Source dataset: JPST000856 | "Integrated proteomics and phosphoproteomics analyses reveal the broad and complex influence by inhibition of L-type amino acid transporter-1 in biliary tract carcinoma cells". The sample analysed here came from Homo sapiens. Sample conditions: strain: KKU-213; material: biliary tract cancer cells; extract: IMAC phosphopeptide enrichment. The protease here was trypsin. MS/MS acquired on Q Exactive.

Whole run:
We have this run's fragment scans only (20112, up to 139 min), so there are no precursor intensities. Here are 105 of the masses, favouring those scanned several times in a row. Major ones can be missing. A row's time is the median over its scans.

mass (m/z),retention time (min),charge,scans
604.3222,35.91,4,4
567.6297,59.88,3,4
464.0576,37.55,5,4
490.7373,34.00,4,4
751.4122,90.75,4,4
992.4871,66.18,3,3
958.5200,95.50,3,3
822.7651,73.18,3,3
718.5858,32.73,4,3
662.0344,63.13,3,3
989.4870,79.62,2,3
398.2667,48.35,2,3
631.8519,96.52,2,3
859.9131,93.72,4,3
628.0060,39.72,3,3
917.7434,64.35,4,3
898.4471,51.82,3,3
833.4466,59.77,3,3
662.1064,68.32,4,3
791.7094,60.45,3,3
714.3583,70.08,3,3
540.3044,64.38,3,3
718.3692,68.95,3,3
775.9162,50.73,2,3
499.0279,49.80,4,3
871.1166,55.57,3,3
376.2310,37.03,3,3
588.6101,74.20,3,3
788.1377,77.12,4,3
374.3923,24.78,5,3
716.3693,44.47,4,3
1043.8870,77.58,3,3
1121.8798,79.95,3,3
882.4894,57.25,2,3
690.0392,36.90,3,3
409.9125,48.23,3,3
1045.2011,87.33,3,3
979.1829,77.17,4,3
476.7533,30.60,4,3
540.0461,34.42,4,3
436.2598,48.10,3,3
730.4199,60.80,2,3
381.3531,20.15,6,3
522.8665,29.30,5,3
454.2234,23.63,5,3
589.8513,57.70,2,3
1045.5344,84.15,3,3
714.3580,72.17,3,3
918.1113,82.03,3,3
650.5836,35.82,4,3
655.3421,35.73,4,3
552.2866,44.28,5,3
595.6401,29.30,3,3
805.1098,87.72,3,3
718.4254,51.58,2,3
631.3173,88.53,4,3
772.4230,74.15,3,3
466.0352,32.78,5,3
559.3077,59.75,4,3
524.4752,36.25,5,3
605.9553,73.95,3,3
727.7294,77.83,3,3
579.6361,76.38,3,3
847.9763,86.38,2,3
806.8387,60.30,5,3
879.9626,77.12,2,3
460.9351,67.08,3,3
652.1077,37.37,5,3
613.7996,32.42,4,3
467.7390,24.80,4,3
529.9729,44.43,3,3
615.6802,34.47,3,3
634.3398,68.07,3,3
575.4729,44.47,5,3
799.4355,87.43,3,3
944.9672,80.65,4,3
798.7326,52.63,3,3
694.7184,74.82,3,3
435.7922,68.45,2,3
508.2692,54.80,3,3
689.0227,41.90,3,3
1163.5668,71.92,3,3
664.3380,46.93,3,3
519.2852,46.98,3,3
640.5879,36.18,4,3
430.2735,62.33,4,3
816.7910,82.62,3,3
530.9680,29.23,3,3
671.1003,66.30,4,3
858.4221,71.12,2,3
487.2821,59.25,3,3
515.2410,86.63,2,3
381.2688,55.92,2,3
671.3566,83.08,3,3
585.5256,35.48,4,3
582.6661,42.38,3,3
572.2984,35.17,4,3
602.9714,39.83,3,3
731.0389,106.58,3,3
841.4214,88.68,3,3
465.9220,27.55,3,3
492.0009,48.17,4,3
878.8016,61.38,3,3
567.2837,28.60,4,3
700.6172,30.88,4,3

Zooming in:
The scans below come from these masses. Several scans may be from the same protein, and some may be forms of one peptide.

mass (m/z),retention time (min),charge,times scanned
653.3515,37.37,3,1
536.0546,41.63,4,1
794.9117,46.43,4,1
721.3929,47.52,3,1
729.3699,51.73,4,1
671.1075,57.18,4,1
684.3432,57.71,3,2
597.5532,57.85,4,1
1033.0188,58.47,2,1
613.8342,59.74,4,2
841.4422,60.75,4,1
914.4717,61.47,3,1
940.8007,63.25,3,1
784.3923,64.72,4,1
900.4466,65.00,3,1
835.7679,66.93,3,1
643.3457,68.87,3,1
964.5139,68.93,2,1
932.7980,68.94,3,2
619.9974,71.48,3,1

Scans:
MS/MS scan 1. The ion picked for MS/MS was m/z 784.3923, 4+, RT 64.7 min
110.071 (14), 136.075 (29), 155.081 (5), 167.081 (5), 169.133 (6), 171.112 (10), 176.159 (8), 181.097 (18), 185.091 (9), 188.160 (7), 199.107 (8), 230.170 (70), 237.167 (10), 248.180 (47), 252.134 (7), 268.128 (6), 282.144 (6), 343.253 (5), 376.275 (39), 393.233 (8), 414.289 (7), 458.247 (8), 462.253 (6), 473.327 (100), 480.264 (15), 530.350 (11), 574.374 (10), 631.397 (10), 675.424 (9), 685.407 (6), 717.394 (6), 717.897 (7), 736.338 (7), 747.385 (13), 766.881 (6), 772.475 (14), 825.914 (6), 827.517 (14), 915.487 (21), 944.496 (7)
Assigned peaks: 136.08: imm Y, 167.08: internal-SP-H2O, 171.11: internal-PT-CO, 181.10: internal-PT-H2O, 185.09: internal-SP, 199.11: internal-PT, 230.17: whole tag, 237.17: y2 2+, 376.28: y1, 393.23: b1, 462.25: b2-H2O, 473.33: y2, 480.26: b2, 574.37: y3, 675.42: y4, 747.39: b5-H3PO4, 772.48: y5
Peptide: [TMT6plex]-YSPTS[Phospho]PK[TMT6plex]YS[Phospho]PTSPTYSPTTPK[TMT6plex]
Posterior probability: 15%
Also possible: [TMT6plex]-YSPTS[Phospho]PK[TMT6plex]YSPTSPTYS[Phospho]PTTPK[TMT6plex] (10%); [TMT6plex]-YSPTS[Phospho]PK[TMT6plex]YSPTS[Phospho]PTYSPTTPK[TMT6plex] (10%); [TMT6plex]-YSPTSPK[TMT6plex]YS[Phospho]PTSPTYS[Phospho]PTTPK[TMT6plex] (5%)
Same sequence; the site is what is uncertain.

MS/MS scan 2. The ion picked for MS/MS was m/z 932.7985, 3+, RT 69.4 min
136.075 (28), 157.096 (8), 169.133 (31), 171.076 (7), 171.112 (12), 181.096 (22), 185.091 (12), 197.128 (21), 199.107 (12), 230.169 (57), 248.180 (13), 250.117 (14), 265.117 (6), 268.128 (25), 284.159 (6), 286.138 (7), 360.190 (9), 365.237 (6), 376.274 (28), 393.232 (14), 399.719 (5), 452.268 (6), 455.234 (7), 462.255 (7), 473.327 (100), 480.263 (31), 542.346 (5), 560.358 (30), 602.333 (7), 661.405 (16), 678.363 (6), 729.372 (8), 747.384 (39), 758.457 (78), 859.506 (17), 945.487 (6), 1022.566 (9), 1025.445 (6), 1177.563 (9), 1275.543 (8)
Assigned peaks: 136.08: imm Y, 157.10: internal-SP-CO, 169.13: internal-PV-CO, 171.11: internal-PT-CO, 181.10: internal-PT-H2O, 185.09: internal-SP, 197.13: internal-PV, 199.11: internal-PT, 230.17: whole tag, 265.12: internal-TY, 268.13: internal-SPT-H2O, 284.16: internal-SPV, 286.14: internal-SPT, 360.19: internal-PVY, 365.24: a1, 376.27: y1, 393.23: b1, 452.27: a2, 462.26: b2-H2O, 473.33: y2, 480.26: b2, 542.35: y3-H2O, 560.36: y3, 661.41: y4, 678.36: b4, 747.38: b5-H3PO4, 758.46: y5, 859.51: y6, 945.49: b7-H3PO4, 1022.57: y7, 1025.45: b7-H2O, 1275.54: b9-H2O
Peptide: [TMT6plex]-YSPTS[Phospho]PTYSPTSPVYTPTSPK[TMT6plex]
Posterior probability: 95%

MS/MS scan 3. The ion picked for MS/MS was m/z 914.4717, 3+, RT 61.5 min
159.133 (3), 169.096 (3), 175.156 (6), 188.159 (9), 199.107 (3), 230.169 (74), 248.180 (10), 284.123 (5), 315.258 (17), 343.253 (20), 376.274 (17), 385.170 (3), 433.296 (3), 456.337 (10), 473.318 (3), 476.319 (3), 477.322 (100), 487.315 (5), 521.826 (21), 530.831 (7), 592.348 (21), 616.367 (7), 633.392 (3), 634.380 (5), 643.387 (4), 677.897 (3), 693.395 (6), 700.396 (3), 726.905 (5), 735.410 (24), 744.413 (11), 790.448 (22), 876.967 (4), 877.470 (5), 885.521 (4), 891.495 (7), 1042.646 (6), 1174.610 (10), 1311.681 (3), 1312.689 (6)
Assigned peaks: 169.10: internal-PA, 199.11: internal-PT, 230.17: whole tag, 284.12: internal-DPA, 315.26: a1, 343.25: b1, 376.27: y1, 456.34: b2, 477.32: y2, 487.32: b4 2+, 521.83: b5-H2O 2+, 530.83: b5 2+, 592.35: y3, 616.37: b3, 634.38: b7-H2O 2+, 643.39: b7 2+, 677.90: b8-H2O 2+, 693.40: y4, 735.41: b9-H2O 2+, 744.41: b9 2+, 790.45: y5, 876.97: b12-H2O 2+, 877.47: b12-H2O 2+ iso1, 1042.65: b5-H2O
Peptide: [TMT6plex]-ILC[Carbamidomethyl]K[TMT6plex]SPQSDPADT[Phospho]PTN[Deamidated]TK[TMT6plex]
Posterior probability: 90%

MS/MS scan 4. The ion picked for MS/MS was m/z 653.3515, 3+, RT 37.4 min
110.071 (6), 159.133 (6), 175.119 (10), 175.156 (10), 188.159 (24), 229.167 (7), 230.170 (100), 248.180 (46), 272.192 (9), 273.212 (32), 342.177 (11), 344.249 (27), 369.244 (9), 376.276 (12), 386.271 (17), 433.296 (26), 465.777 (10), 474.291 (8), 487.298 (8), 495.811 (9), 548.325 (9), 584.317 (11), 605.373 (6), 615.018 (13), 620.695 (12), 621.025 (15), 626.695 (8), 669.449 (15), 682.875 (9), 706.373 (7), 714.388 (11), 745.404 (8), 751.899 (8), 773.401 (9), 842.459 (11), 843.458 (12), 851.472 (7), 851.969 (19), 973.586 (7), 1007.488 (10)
Assigned peaks: 230.17: whole tag, 376.28: y1, 386.27: b1, 433.30: y2, 465.78: b6-NH3 2+, 474.29: b6 2+, 548.33: y3, 620.70: precursor-H3PO4 3+, 621.03: precursor-H3PO4 3+ iso1, 714.39: b11-H3PO4 2+, 745.40: y5-H3PO4, 842.46: y6-H3PO4, 843.46: y6-H3PO4 iso1
Peptide: [TMT6plex]-RPRPPNAPS[Phospho]QDGK[TMT6plex]
Posterior probability: 99%

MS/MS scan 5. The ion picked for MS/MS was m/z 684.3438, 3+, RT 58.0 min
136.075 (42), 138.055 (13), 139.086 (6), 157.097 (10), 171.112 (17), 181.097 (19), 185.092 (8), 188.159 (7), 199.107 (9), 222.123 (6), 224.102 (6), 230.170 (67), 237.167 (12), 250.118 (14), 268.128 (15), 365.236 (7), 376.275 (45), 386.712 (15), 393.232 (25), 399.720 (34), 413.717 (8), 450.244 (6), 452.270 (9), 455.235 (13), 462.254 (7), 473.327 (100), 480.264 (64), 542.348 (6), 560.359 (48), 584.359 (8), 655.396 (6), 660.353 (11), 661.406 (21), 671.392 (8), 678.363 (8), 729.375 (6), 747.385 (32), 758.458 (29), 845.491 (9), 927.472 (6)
Assigned peaks: 136.08: imm Y, 157.10: internal-SP-CO, 171.11: internal-PT-CO, 181.10: internal-PT-H2O, 185.09: internal-SP, 199.11: internal-PT, 230.17: whole tag, 237.17: y2 2+, 365.24: a1, 376.28: y1, 393.23: b1, 452.27: a2, 462.25: b2-H2O, 473.33: y2, 480.26: b2, 542.35: y3-H2O, 560.36: y3, 660.35: b4-H2O, 661.41: y4, 678.36: b4, 747.39: b5-H3PO4, 758.46: y5, 845.49: y6
Peptide: [TMT6plex]-YSPTS[Phospho]PTYSPTSPK[TMT6plex]
Posterior probability: 90%
Also possible: [TMT6plex]-YSPTSPT[Phospho]YSPTSPK[TMT6plex] (5%)
Same sequence; the site is what is uncertain.

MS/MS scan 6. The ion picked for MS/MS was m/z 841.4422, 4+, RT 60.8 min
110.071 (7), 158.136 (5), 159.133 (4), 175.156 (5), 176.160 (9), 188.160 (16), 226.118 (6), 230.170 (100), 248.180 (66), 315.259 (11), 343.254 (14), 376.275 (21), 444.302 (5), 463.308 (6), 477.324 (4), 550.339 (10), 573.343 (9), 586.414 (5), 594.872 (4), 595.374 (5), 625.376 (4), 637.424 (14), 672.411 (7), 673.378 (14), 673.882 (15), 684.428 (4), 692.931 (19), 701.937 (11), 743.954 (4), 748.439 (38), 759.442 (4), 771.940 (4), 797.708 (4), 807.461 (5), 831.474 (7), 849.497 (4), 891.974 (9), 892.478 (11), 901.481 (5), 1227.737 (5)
Assigned peaks: 230.17: whole tag, 315.26: a1, 343.25: b1, 376.28: y1, 444.30: b2, 463.31: y2, 550.34: y3, 573.34: b3, 594.87: y7-H3PO4 2+, 595.37: y7-H3PO4 2+ iso1, 672.41: b4, 673.38: b8-H3PO4 2+, 673.88: b8-H3PO4 2+ iso1, 692.93: y9-H3PO4 2+, 748.44: y5, 759.44: b5, 831.47: y6-H3PO4, 891.97: b12-H3PO4 2+, 892.48: b12-H3PO4 2+ iso1
Peptide: [TMT6plex]-ITEVSC[Carbamidomethyl]K[TMT6plex]S[Phospho]PQPDPVK[TMT6plex]T[Phospho]PTSSK[TMT6plex]
Posterior probability: 95%

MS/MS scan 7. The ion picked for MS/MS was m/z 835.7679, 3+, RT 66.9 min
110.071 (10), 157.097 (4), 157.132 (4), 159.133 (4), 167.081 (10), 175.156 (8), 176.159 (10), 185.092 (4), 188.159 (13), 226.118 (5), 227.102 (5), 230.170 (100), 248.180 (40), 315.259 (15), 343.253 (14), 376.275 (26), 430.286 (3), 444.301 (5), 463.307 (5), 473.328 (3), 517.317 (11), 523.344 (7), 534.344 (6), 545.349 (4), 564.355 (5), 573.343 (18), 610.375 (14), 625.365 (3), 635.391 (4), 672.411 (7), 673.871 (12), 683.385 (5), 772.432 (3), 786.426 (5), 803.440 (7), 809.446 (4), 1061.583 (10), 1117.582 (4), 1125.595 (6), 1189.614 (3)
Assigned peaks: 230.17: whole tag, 315.26: a1, 343.25: b1, 376.28: y1, 444.30: b2, 523.34: y2, 545.35: a3, 573.34: b3, 610.38: y3, 672.41: b4, 1061.58: y7
Peptide: [TMT6plex]-ITEVSC[Carbamidomethyl]K[TMT6plex]S[Phospho]PQPESFK[TMT6plex] picked at isotope +1
Posterior probability: 75%
Also possible: [TMT6plex]-ITEVS[Phospho]C[Carbamidomethyl]K[TMT6plex]SPQPESFK[TMT6plex] picked at isotope +1 (20%)
Same sequence; the site is what is uncertain.

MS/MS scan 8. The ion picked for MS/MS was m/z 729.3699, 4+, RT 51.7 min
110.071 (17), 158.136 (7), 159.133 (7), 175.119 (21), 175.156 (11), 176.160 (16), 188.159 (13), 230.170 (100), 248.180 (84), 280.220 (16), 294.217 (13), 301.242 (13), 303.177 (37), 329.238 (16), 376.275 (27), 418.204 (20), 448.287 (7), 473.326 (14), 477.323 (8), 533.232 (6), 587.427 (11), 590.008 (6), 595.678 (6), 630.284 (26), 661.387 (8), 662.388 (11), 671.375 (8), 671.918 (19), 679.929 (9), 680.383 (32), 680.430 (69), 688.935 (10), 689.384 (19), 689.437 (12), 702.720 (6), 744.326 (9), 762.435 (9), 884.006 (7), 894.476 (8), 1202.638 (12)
Assigned peaks: 175.12: y1, 230.17: whole tag, 294.22: b1 2+, 303.18: y3, 418.20: y4, 533.23: y5, 587.43: b1, 630.28: y6, 744.33: y7
Peptide: [TMT6plex]-K[TMT6plex]PMK[TMT6plex]TS[Phospho]PEM[Oxidation]DIQNPDDGAR picked at isotope +1
Posterior probability: 65%
Also possible: [TMT6plex]-K[TMT6plex]PMK[TMT6plex]T[Phospho]SPEM[Oxidation]DIQNPDDGAR picked at isotope +1 (15%); [TMT6plex]-K[TMT6plex]PM[Oxidation]K[TMT6plex]T[Phospho]SPEMDIQNPDDGAR picked at isotope +1 (10%)
Same sequence; the site is what is uncertain.

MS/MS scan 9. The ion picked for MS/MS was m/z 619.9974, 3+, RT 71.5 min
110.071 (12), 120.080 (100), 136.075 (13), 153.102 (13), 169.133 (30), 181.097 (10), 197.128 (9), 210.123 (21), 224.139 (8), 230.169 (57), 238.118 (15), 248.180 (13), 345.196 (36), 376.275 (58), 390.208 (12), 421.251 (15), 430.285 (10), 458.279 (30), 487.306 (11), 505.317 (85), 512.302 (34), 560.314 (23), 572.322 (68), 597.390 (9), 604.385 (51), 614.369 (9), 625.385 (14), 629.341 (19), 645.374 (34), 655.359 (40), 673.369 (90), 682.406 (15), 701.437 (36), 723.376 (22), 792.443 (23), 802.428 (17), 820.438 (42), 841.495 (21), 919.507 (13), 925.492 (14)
Assigned peaks: 120.08: imm F, 169.13: internal-PV-CO, 197.13: internal-PV, 230.17: whole tag, 345.20: b1, 376.28: y1, 421.25: y6-H3PO4 2+, 430.29: a2, 458.28: b2, 487.31: y2-H2O, 505.32: y2, 572.32: b3, 604.39: y3, 645.37: a4, 655.36: b4-H2O, 673.37: b4, 701.44: y4, 792.44: a5, 802.43: b5-H2O, 820.44: b5, 841.50: y6-H3PO4, 919.51: b6
Peptide: [TMT6plex]-DINTFVGT[Phospho]PVEK[TMT6plex]
Posterior probability: 99%

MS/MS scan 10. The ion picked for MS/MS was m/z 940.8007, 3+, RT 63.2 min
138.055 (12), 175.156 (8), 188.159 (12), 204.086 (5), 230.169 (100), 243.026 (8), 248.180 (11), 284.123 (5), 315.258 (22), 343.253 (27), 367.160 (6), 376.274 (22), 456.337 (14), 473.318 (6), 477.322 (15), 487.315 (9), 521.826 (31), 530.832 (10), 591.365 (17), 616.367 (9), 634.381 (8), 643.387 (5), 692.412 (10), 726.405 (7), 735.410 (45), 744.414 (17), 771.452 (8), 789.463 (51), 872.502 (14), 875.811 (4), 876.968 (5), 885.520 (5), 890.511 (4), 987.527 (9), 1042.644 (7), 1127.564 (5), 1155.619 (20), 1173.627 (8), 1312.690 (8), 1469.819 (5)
Relative to scan 3, the neutral mass is about 78.99 Da heavier. Shared peaks include that scan's b1, b2, b3, b4 2+, y1 and y2.
Assigned peaks: 230.17: whole tag, 284.12: internal-DPA, 315.26: a1, 343.25: b1, 376.27: y1, 456.34: b2, 477.32: y2, 487.32: b4 2+, 521.83: b5-H3PO4 2+, 591.37: y3, 616.37: b3, 634.38: b7-H3PO4 2+, 692.41: y4, 735.41: b9-H3PO4 2+, 771.45: y5-H2O, 789.46: y5, 872.50: y6-H3PO4, 876.97: b12-H3PO4 2+, 987.53: y7-H3PO4, 1042.64: b5-H3PO4, 1155.62: y9-H3PO4, 1469.82: b9-H3PO4
Peptide: [TMT6plex]-ILC[Carbamidomethyl]K[TMT6plex]S[Phospho]PQSDPADT[Phospho]PTNTK[TMT6plex]
Posterior probability: 90%
Also possible: [TMT6plex]-ILC[Carbamidomethyl]K[TMT6plex]SPQS[Phospho]DPADT[Phospho]PTNTK[TMT6plex] (5%)
Same sequence; the site is what is uncertain.

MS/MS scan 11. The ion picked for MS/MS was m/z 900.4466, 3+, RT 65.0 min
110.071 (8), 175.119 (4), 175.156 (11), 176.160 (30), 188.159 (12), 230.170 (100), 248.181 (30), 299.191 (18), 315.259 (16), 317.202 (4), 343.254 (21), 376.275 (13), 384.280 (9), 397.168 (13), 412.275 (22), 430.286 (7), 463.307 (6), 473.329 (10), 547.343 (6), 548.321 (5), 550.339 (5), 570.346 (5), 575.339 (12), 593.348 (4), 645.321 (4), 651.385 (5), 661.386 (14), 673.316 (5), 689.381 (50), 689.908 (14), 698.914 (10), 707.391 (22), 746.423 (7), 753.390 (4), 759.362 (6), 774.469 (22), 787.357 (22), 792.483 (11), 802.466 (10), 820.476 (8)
Assigned peaks: 230.17: whole tag, 315.26: a1, 343.25: b1, 376.28: y1, 463.31: y2, 550.34: y3, 651.39: y4
Peptide: [TMT6plex]-IPC[Carbamidomethyl]K[TMT6plex]SS[Phospho]PELEDT[Phospho]ATSSK[TMT6plex] picked at isotope +2
Posterior probability: 40%
Also possible: [TMT6plex]-IPC[Carbamidomethyl]K[TMT6plex]S[Phospho]S[Phospho]PELEDTATSSK[TMT6plex] picked at isotope +2 (35%); [TMT6plex]-IPC[Carbamidomethyl]K[TMT6plex]S[Phospho]SPELEDT[Phospho]ATSSK[TMT6plex] picked at isotope +2 (10%)
Same sequence; the site is what is uncertain.

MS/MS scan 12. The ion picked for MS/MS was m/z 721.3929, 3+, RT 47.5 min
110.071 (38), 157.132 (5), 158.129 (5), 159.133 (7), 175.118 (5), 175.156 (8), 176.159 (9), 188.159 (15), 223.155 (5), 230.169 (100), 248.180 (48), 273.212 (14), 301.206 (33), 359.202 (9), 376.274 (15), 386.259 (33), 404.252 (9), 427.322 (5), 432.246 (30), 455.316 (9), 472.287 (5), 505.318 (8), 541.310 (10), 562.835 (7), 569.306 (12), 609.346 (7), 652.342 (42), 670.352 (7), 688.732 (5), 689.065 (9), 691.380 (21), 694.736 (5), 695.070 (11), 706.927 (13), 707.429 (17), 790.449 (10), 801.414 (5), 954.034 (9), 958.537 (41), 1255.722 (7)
Assigned peaks: 110.07: imm H, 230.17: whole tag, 273.21: a1, 301.21: b1, 376.27: y1, 404.25: a2, 427.32: internal-PK[TMT6plex]-CO, 432.25: b2, 455.32: internal-PK[TMT6plex], 505.32: y2, 541.31: a3, 569.31: b3, 652.34: b4-H3PO4, 688.73: precursor-H3PO4 3+, 689.07: precursor-H3PO4 3+ iso1, 691.38: y4, 706.93: y9 2+, 707.43: y9 2+ iso1, 790.45: y5, 958.54: y7
Peptide: [TMT6plex]-AMHT[Phospho]PK[TMT6plex]PAVGEEK[TMT6plex]
Posterior probability: 99%

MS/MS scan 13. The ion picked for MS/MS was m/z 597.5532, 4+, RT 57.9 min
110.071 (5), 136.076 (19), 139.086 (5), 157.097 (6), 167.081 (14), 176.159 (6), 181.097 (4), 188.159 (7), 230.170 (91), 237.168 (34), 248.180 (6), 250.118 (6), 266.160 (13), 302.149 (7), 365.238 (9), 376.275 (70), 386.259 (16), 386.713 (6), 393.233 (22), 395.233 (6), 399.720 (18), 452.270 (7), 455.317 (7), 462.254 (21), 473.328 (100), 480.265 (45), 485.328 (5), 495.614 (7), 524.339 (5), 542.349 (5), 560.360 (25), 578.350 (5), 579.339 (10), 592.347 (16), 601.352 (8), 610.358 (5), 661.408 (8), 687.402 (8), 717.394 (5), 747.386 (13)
Assigned peaks: 136.08: imm Y, 230.17: whole tag, 237.17: y2 2+, 365.24: a1, 376.28: y1, 393.23: b1, 452.27: a2, 455.32: y2-H2O, 462.25: b2-H2O, 473.33: y2, 480.27: b2, 542.35: y3-H2O, 560.36: y3, 601.35: b7-H3PO4 2+, 661.41: y4, 747.39: b5-H3PO4
Peptide: [TMT6plex]-YSPTS[Phospho]PK[TMT6plex]YS[Phospho]PTSPK[TMT6plex]
Posterior probability: 65%
Also possible: [TMT6plex]-YSPT[Phospho]SPK[TMT6plex]YS[Phospho]PTSPK[TMT6plex] (15%); [TMT6plex]-YSPTSPK[TMT6plex]Y[Phospho]S[Phospho]PTSPK[TMT6plex] (5%); [TMT6plex]-YSPTS[Phospho]PK[TMT6plex]Y[Phospho]SPTSPK[TMT6plex] (5%)
Same sequence; the site is what is uncertain.

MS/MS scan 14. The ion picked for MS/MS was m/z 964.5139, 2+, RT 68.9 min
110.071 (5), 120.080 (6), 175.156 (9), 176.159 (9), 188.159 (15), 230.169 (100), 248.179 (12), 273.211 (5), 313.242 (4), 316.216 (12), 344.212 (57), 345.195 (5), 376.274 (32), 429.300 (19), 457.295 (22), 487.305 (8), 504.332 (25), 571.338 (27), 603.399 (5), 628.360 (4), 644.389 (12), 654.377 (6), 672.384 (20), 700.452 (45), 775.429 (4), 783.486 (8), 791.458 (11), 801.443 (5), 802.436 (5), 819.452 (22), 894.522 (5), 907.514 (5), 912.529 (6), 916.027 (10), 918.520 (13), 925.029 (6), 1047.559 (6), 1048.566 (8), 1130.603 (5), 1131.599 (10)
Assigned peaks: 120.08: imm F, 230.17: whole tag, 316.22: a1, 344.21: b1, 376.27: y1, 429.30: a2, 457.30: b2, 487.31: y2-NH3, 504.33: y2, 571.34: b3, 603.40: y3, 644.39: a4, 654.38: b4-H2O, 672.38: b4, 700.45: y4, 783.49: y5-H3PO4, 791.46: a5, 801.44: b5-H2O, 819.45: b5, 912.53: y6-H3PO4, 918.52: b6, 1047.56: b7, 1130.60: b8-H3PO4
Peptide: [TMT6plex]-NINTFVET[Phospho]PVQK[TMT6plex]
Posterior probability: 99%

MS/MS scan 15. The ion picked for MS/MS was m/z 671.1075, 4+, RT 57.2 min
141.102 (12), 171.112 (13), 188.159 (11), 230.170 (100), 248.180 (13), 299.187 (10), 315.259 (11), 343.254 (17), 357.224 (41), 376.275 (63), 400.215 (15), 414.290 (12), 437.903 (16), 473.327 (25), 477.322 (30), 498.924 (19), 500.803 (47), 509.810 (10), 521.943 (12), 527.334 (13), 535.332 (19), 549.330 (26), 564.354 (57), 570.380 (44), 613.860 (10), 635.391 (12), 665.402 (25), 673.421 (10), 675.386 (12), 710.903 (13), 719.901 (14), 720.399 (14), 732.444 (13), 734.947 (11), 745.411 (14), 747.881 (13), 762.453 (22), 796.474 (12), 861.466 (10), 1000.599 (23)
Assigned peaks: 230.17: whole tag, 315.26: a1, 343.25: b1, 376.28: y1, 414.29: b2, 477.32: y2, 500.80: b5-H3PO4 2+, 549.33: b6-H3PO4 2+, 564.35: y3, 635.39: y4, 732.44: y5, 1000.60: b5-H3PO4
Peptide: [TMT6plex]-IAC[Carbamidomethyl]K[TMT6plex]S[Phospho]PQPDPVDTPASTK[TMT6plex] picked at isotope +2
Posterior probability: 95%

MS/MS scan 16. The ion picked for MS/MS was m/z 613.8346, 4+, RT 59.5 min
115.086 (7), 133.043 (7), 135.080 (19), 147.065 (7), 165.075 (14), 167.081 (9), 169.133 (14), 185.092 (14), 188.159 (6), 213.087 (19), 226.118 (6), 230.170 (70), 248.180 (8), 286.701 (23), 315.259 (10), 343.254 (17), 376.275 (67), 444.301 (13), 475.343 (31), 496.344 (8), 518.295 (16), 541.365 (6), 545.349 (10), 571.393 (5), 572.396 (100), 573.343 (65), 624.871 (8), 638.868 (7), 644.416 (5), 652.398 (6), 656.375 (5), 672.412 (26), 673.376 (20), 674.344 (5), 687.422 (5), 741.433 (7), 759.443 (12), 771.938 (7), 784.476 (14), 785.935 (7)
Against scan 6, the neutral mass is about 910.43 Da lighter. The peaks in common include that scan's b1, b2, b3, b4, b5 and y1.
Assigned peaks: 133.04: imm C(cam), 185.09: internal-PD-CO, 213.09: internal-PD, 226.12: internal-PQ, 230.17: whole tag, 286.70: y3 2+, 315.26: a1, 343.25: b1, 376.28: y1, 444.30: b2, 475.34: y2, 518.30: internal-C[Carbamidomethyl]K[TMT6plex], 545.35: a3, 572.40: y3, 573.34: b3, 638.87: b7 2+, 644.42: a4, 672.41: b4, 673.38: b8-H3PO4 2+, 687.42: y4, 741.43: b5-H2O, 759.44: b5, 784.48: y5, 785.94: b10-H3PO4 2+
Peptide: [TMT6plex]-ITEVSC[Carbamidomethyl]K[TMT6plex]S[Phospho]PQPDPVK[TMT6plex]
Posterior probability: 99%

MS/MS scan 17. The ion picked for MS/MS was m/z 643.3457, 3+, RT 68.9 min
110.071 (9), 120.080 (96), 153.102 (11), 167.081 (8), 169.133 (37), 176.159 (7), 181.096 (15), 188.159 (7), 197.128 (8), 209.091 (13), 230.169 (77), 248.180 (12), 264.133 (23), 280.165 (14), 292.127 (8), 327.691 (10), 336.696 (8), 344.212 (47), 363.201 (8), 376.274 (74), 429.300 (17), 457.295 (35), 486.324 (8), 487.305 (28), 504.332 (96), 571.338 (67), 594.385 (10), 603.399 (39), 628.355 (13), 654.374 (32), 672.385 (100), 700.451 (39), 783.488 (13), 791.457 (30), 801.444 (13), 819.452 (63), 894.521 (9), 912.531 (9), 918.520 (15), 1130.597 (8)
The same neutral mass as scan 14, at another charge and at about the same time. Recurring here: scan 14's b3, b4, b5, b6, y1, y2, y3 and y4.
Assigned peaks: 120.08: imm F, 169.13: internal-PV-CO, 197.13: internal-PV, 230.17: whole tag, 344.21: b1, 376.27: y1, 429.30: a2, 457.30: b2, 486.32: y2-H2O, 487.31: y2-NH3, 504.33: y2, 571.34: b3, 603.40: y3, 654.37: b4-H2O, 672.39: b4, 700.45: y4, 783.49: y5-H3PO4, 791.46: a5, 801.44: b5-H2O, 819.45: b5, 912.53: y6-H3PO4, 918.52: b6, 1130.60: b8-H3PO4
Peptide: [TMT6plex]-NINTFVET[Phospho]PVQK[TMT6plex]
Posterior probability: 99%

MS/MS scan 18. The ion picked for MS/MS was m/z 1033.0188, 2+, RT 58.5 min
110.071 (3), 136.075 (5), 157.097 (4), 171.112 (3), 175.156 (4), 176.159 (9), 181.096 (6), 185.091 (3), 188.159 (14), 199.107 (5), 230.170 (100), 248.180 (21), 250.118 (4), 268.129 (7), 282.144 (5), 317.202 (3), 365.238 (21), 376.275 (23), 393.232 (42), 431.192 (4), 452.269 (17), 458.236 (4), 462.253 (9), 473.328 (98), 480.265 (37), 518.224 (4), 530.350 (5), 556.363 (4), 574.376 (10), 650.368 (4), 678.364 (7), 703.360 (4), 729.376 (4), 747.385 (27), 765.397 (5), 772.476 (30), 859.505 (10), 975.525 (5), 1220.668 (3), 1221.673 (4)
Assigned peaks: 136.08: imm Y, 157.10: internal-SP-CO, 171.11: internal-PT-CO, 181.10: internal-PT-H2O, 185.09: internal-SP, 199.11: internal-PT, 230.17: whole tag, 365.24: a1, 376.28: y1, 393.23: b1, 452.27: a2, 462.25: b2-H2O, 473.33: y2, 480.27: b2, 556.36: y3-H2O, 574.38: y3, 650.37: a4, 678.36: b4, 747.39: b5-H3PO4, 772.48: y5, 859.51: y6, 1220.67: y9, 1221.67: y9 iso1
Peptide: [TMT6plex]-YSPTS[Phospho]PTYSPTTPK[TMT6plex]
Posterior probability: 80%
Also possible: [TMT6plex]-YSPTSPT[Phospho]YSPTTPK[TMT6plex] (10%)
Same sequence; the site is what is uncertain.

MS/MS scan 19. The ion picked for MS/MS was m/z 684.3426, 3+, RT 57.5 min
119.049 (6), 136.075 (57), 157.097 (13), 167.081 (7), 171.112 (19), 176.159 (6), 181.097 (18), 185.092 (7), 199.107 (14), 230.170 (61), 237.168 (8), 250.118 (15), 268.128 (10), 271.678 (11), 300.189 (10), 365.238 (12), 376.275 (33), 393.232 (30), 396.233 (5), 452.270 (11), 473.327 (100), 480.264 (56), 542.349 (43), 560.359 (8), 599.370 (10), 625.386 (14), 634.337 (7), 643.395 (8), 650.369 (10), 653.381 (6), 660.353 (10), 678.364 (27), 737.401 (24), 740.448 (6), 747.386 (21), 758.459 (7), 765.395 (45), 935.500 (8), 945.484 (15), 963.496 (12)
Same precursor as scan 5. A modification may sit on another residue here, which would move the fragments between the two sites. The peaks in common include scan 5's b1, b2, b4, y1, y2, y2 2+, y3 and y5.
Assigned peaks: 136.08: imm Y, 157.10: internal-SP-CO, 167.08: internal-SP-H2O, 171.11: internal-PT-CO, 181.10: internal-PT-H2O, 185.09: internal-SP, 199.11: internal-PT, 230.17: whole tag, 237.17: y2 2+, 271.68: y3-H2O 2+, 365.24: a1, 376.28: y1, 393.23: b1, 452.27: a2, 473.33: y2, 480.26: b2, 542.35: y3-H2O, 560.36: y3, 643.40: y4-H2O, 650.37: a4, 660.35: b4-H2O, 678.36: b4, 737.40: a5, 740.45: y5-H2O, 747.39: b5-H2O, 758.46: y5, 765.40: b5, 935.50: a7, 945.48: b7-H2O, 963.50: b7
Peptide: [TMT6plex]-YSPTSPTYS[Phospho]PTSPK[TMT6plex]
Posterior probability: 70%
Also possible: [TMT6plex]-YSPTSPTYSPTS[Phospho]PK[TMT6plex] (20%)
Same sequence; the site is what is uncertain.

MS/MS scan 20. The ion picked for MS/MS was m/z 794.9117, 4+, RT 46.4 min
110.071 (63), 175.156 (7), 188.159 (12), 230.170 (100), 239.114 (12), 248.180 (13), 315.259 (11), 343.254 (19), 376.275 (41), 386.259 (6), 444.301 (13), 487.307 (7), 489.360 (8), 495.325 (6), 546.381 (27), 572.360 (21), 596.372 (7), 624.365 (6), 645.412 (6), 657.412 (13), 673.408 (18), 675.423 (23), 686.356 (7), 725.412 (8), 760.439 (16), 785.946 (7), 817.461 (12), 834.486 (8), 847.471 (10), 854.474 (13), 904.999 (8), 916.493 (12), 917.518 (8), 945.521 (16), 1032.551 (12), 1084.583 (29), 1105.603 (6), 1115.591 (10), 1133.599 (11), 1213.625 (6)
Assigned peaks: 110.07: imm H, 230.17: whole tag, 239.11: internal-TH, 315.26: a1, 343.25: b1, 376.28: y1, 444.30: b2, 487.31: internal-K[TMT6plex]E, 489.36: y2, 495.33: internal-HK[TMT6plex], 546.38: y3, 572.36: b3, 596.37: internal-THK[TMT6plex], 624.37: internal-HK[TMT6plex]E, 645.41: a4, 657.41: y4-H2O, 673.41: b4, 675.42: y4, 686.36: b11 2+, 725.41: internal-THK[TMT6plex]E, 760.44: b5, 785.95: y11-H3PO4 2+, 817.46: b6, 847.47: y6, 854.47: y12-H3PO4 2+, 905.00: y13-H3PO4 2+, 916.49: y7-H3PO4, 945.52: b7, 1032.55: b8, 1084.58: y9-H3PO4, 1105.60: a9, 1115.59: b9-H2O, 1133.60: b9, 1213.63: y10-H3PO4
Peptide: [TMT6plex]-LTQTSGQSTHTHK[TMT6plex]EPAS[Phospho]GDEGIK[TMT6plex]
Posterior probability: 99%

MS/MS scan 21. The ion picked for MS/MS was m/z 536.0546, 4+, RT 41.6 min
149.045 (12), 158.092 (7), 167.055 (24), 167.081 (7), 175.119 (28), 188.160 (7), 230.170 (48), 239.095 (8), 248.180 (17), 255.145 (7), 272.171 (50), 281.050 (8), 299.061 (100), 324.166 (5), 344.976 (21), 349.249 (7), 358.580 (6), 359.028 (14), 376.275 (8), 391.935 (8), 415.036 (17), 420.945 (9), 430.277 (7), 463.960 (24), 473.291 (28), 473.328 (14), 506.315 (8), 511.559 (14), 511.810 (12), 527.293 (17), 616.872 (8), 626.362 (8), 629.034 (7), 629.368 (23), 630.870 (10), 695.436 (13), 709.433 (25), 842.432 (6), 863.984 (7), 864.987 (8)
Assigned peaks: 158.09: y1-NH3, 175.12: y1, 230.17: whole tag, 255.15: y2-NH3, 272.17: y2, 358.58: b3 3+, 430.28: b5 3+, 473.29: b6 3+, 506.32: b7 3+, 511.56: precursor-H3PO4 4+, 511.81: precursor-H3PO4 4+ iso1, 527.29: y5-H3PO4, 626.36: y6-H3PO4, 709.43: b6 2+, 842.43: y8-H3PO4
Peptide: [TMT6plex]-K[TMT6plex]K[TMT6plex]EQSEVSVS[Phospho]PR
Posterior probability: 95%
Also possible: [TMT6plex]-K[TMT6plex]K[TMT6plex]EQSEVS[Phospho]VSPR (5%)
Same sequence; the site is what is uncertain.

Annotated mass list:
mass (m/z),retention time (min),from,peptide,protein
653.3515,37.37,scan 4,[TMT6plex]-RPRPPNAPS[Phospho]QDGK[TMT6plex],YBX3
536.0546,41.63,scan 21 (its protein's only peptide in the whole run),[TMT6plex]-K[TMT6plex]K[TMT6plex]EQSEVSVS[Phospho]PR (site uncertain),RSRC2 (rests on one peptide)
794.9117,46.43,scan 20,[TMT6plex]-LTQTSGQSTHTHK[TMT6plex]EPAS[Phospho]GDEGIK[TMT6plex],MKI67
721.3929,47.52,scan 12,[TMT6plex]-AMHT[Phospho]PK[TMT6plex]PAVGEEK[TMT6plex],MKI67
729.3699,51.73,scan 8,[TMT6plex]-K[TMT6plex]PMK[TMT6plex]TS[Phospho]PEM[Oxidation]DIQNPDDGAR picked at isotope +1 (site uncertain),MKI67
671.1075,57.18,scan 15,[TMT6plex]-IAC[Carbamidomethyl]K[TMT6plex]S[Phospho]PQPDPVDTPASTK[TMT6plex] picked at isotope +2,MKI67
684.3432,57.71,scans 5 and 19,[TMT6plex]-YSPTS[Phospho]PTYSPTSPK[TMT6plex] (site uncertain),POLR2A
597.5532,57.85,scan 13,[TMT6plex]-YSPTS[Phospho]PK[TMT6plex]YS[Phospho]PTSPK[TMT6plex] (site uncertain),POLR2A
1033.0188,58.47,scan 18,[TMT6plex]-YSPTS[Phospho]PTYSPTTPK[TMT6plex] (site uncertain),POLR2A
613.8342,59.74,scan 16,[TMT6plex]-ITEVSC[Carbamidomethyl]K[TMT6plex]S[Phospho]PQPDPVK[TMT6plex],MKI67
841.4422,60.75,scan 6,[TMT6plex]-ITEVSC[Carbamidomethyl]K[TMT6plex]S[Phospho]PQPDPVK[TMT6plex]T[Phospho]PTSSK[TMT6plex],MKI67
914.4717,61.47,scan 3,[TMT6plex]-ILC[Carbamidomethyl]K[TMT6plex]SPQSDPADT[Phospho]PTN[Deamidated]TK[TMT6plex],MKI67
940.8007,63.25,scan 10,[TMT6plex]-ILC[Carbamidomethyl]K[TMT6plex]S[Phospho]PQSDPADT[Phospho]PTNTK[TMT6plex] (site uncertain),MKI67
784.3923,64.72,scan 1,[TMT6plex]-YSPTS[Phospho]PK[TMT6plex]YS[Phospho]PTSPTYSPTTPK[TMT6plex] (only a guess),"POLR2A, if the peptide is right"
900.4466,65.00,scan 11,[TMT6plex]-IPC[Carbamidomethyl]K[TMT6plex]SS[Phospho]PELEDT[Phospho]ATSSK[TMT6plex] picked at isotope +2 (site uncertain),MKI67
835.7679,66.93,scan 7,[TMT6plex]-ITEVSC[Carbamidomethyl]K[TMT6plex]S[Phospho]PQPESFK[TMT6plex] picked at isotope +1 (site uncertain),MKI67
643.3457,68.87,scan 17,[TMT6plex]-NINTFVET[Phospho]PVQK[TMT6plex],MKI67
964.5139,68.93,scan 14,[TMT6plex]-NINTFVET[Phospho]PVQK[TMT6plex],MKI67
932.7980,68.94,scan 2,[TMT6plex]-YSPTS[Phospho]PTYSPTSPVYTPTSPK[TMT6plex],POLR2A
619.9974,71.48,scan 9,[TMT6plex]-DINTFVGT[Phospho]PVEK[TMT6plex],MKI67

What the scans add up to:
- Scans 2, 5, 13, 18 and 19: 4 peptides of DNA-directed RNA polymerase II subunit RPB1 (POLR2A, P24928). These scans cover residues 1860-1922 of its 1970 residues. Scan 1 may belong here too.
- Scans 3, 6, 7, 8, 9, 10, 11, 12, 14, 15, 16, 17 and 20: 11 peptides of Proliferation marker protein Ki-67 (MKI67, P46013). These scans cover residues 1781-1793, 1857-1874, 1916-1927, 1976-1996, 2340-2357, 2399-2410, 2459-2473, 2622-2644, 2823-2839 and 3123-3141 of its 3256 residues.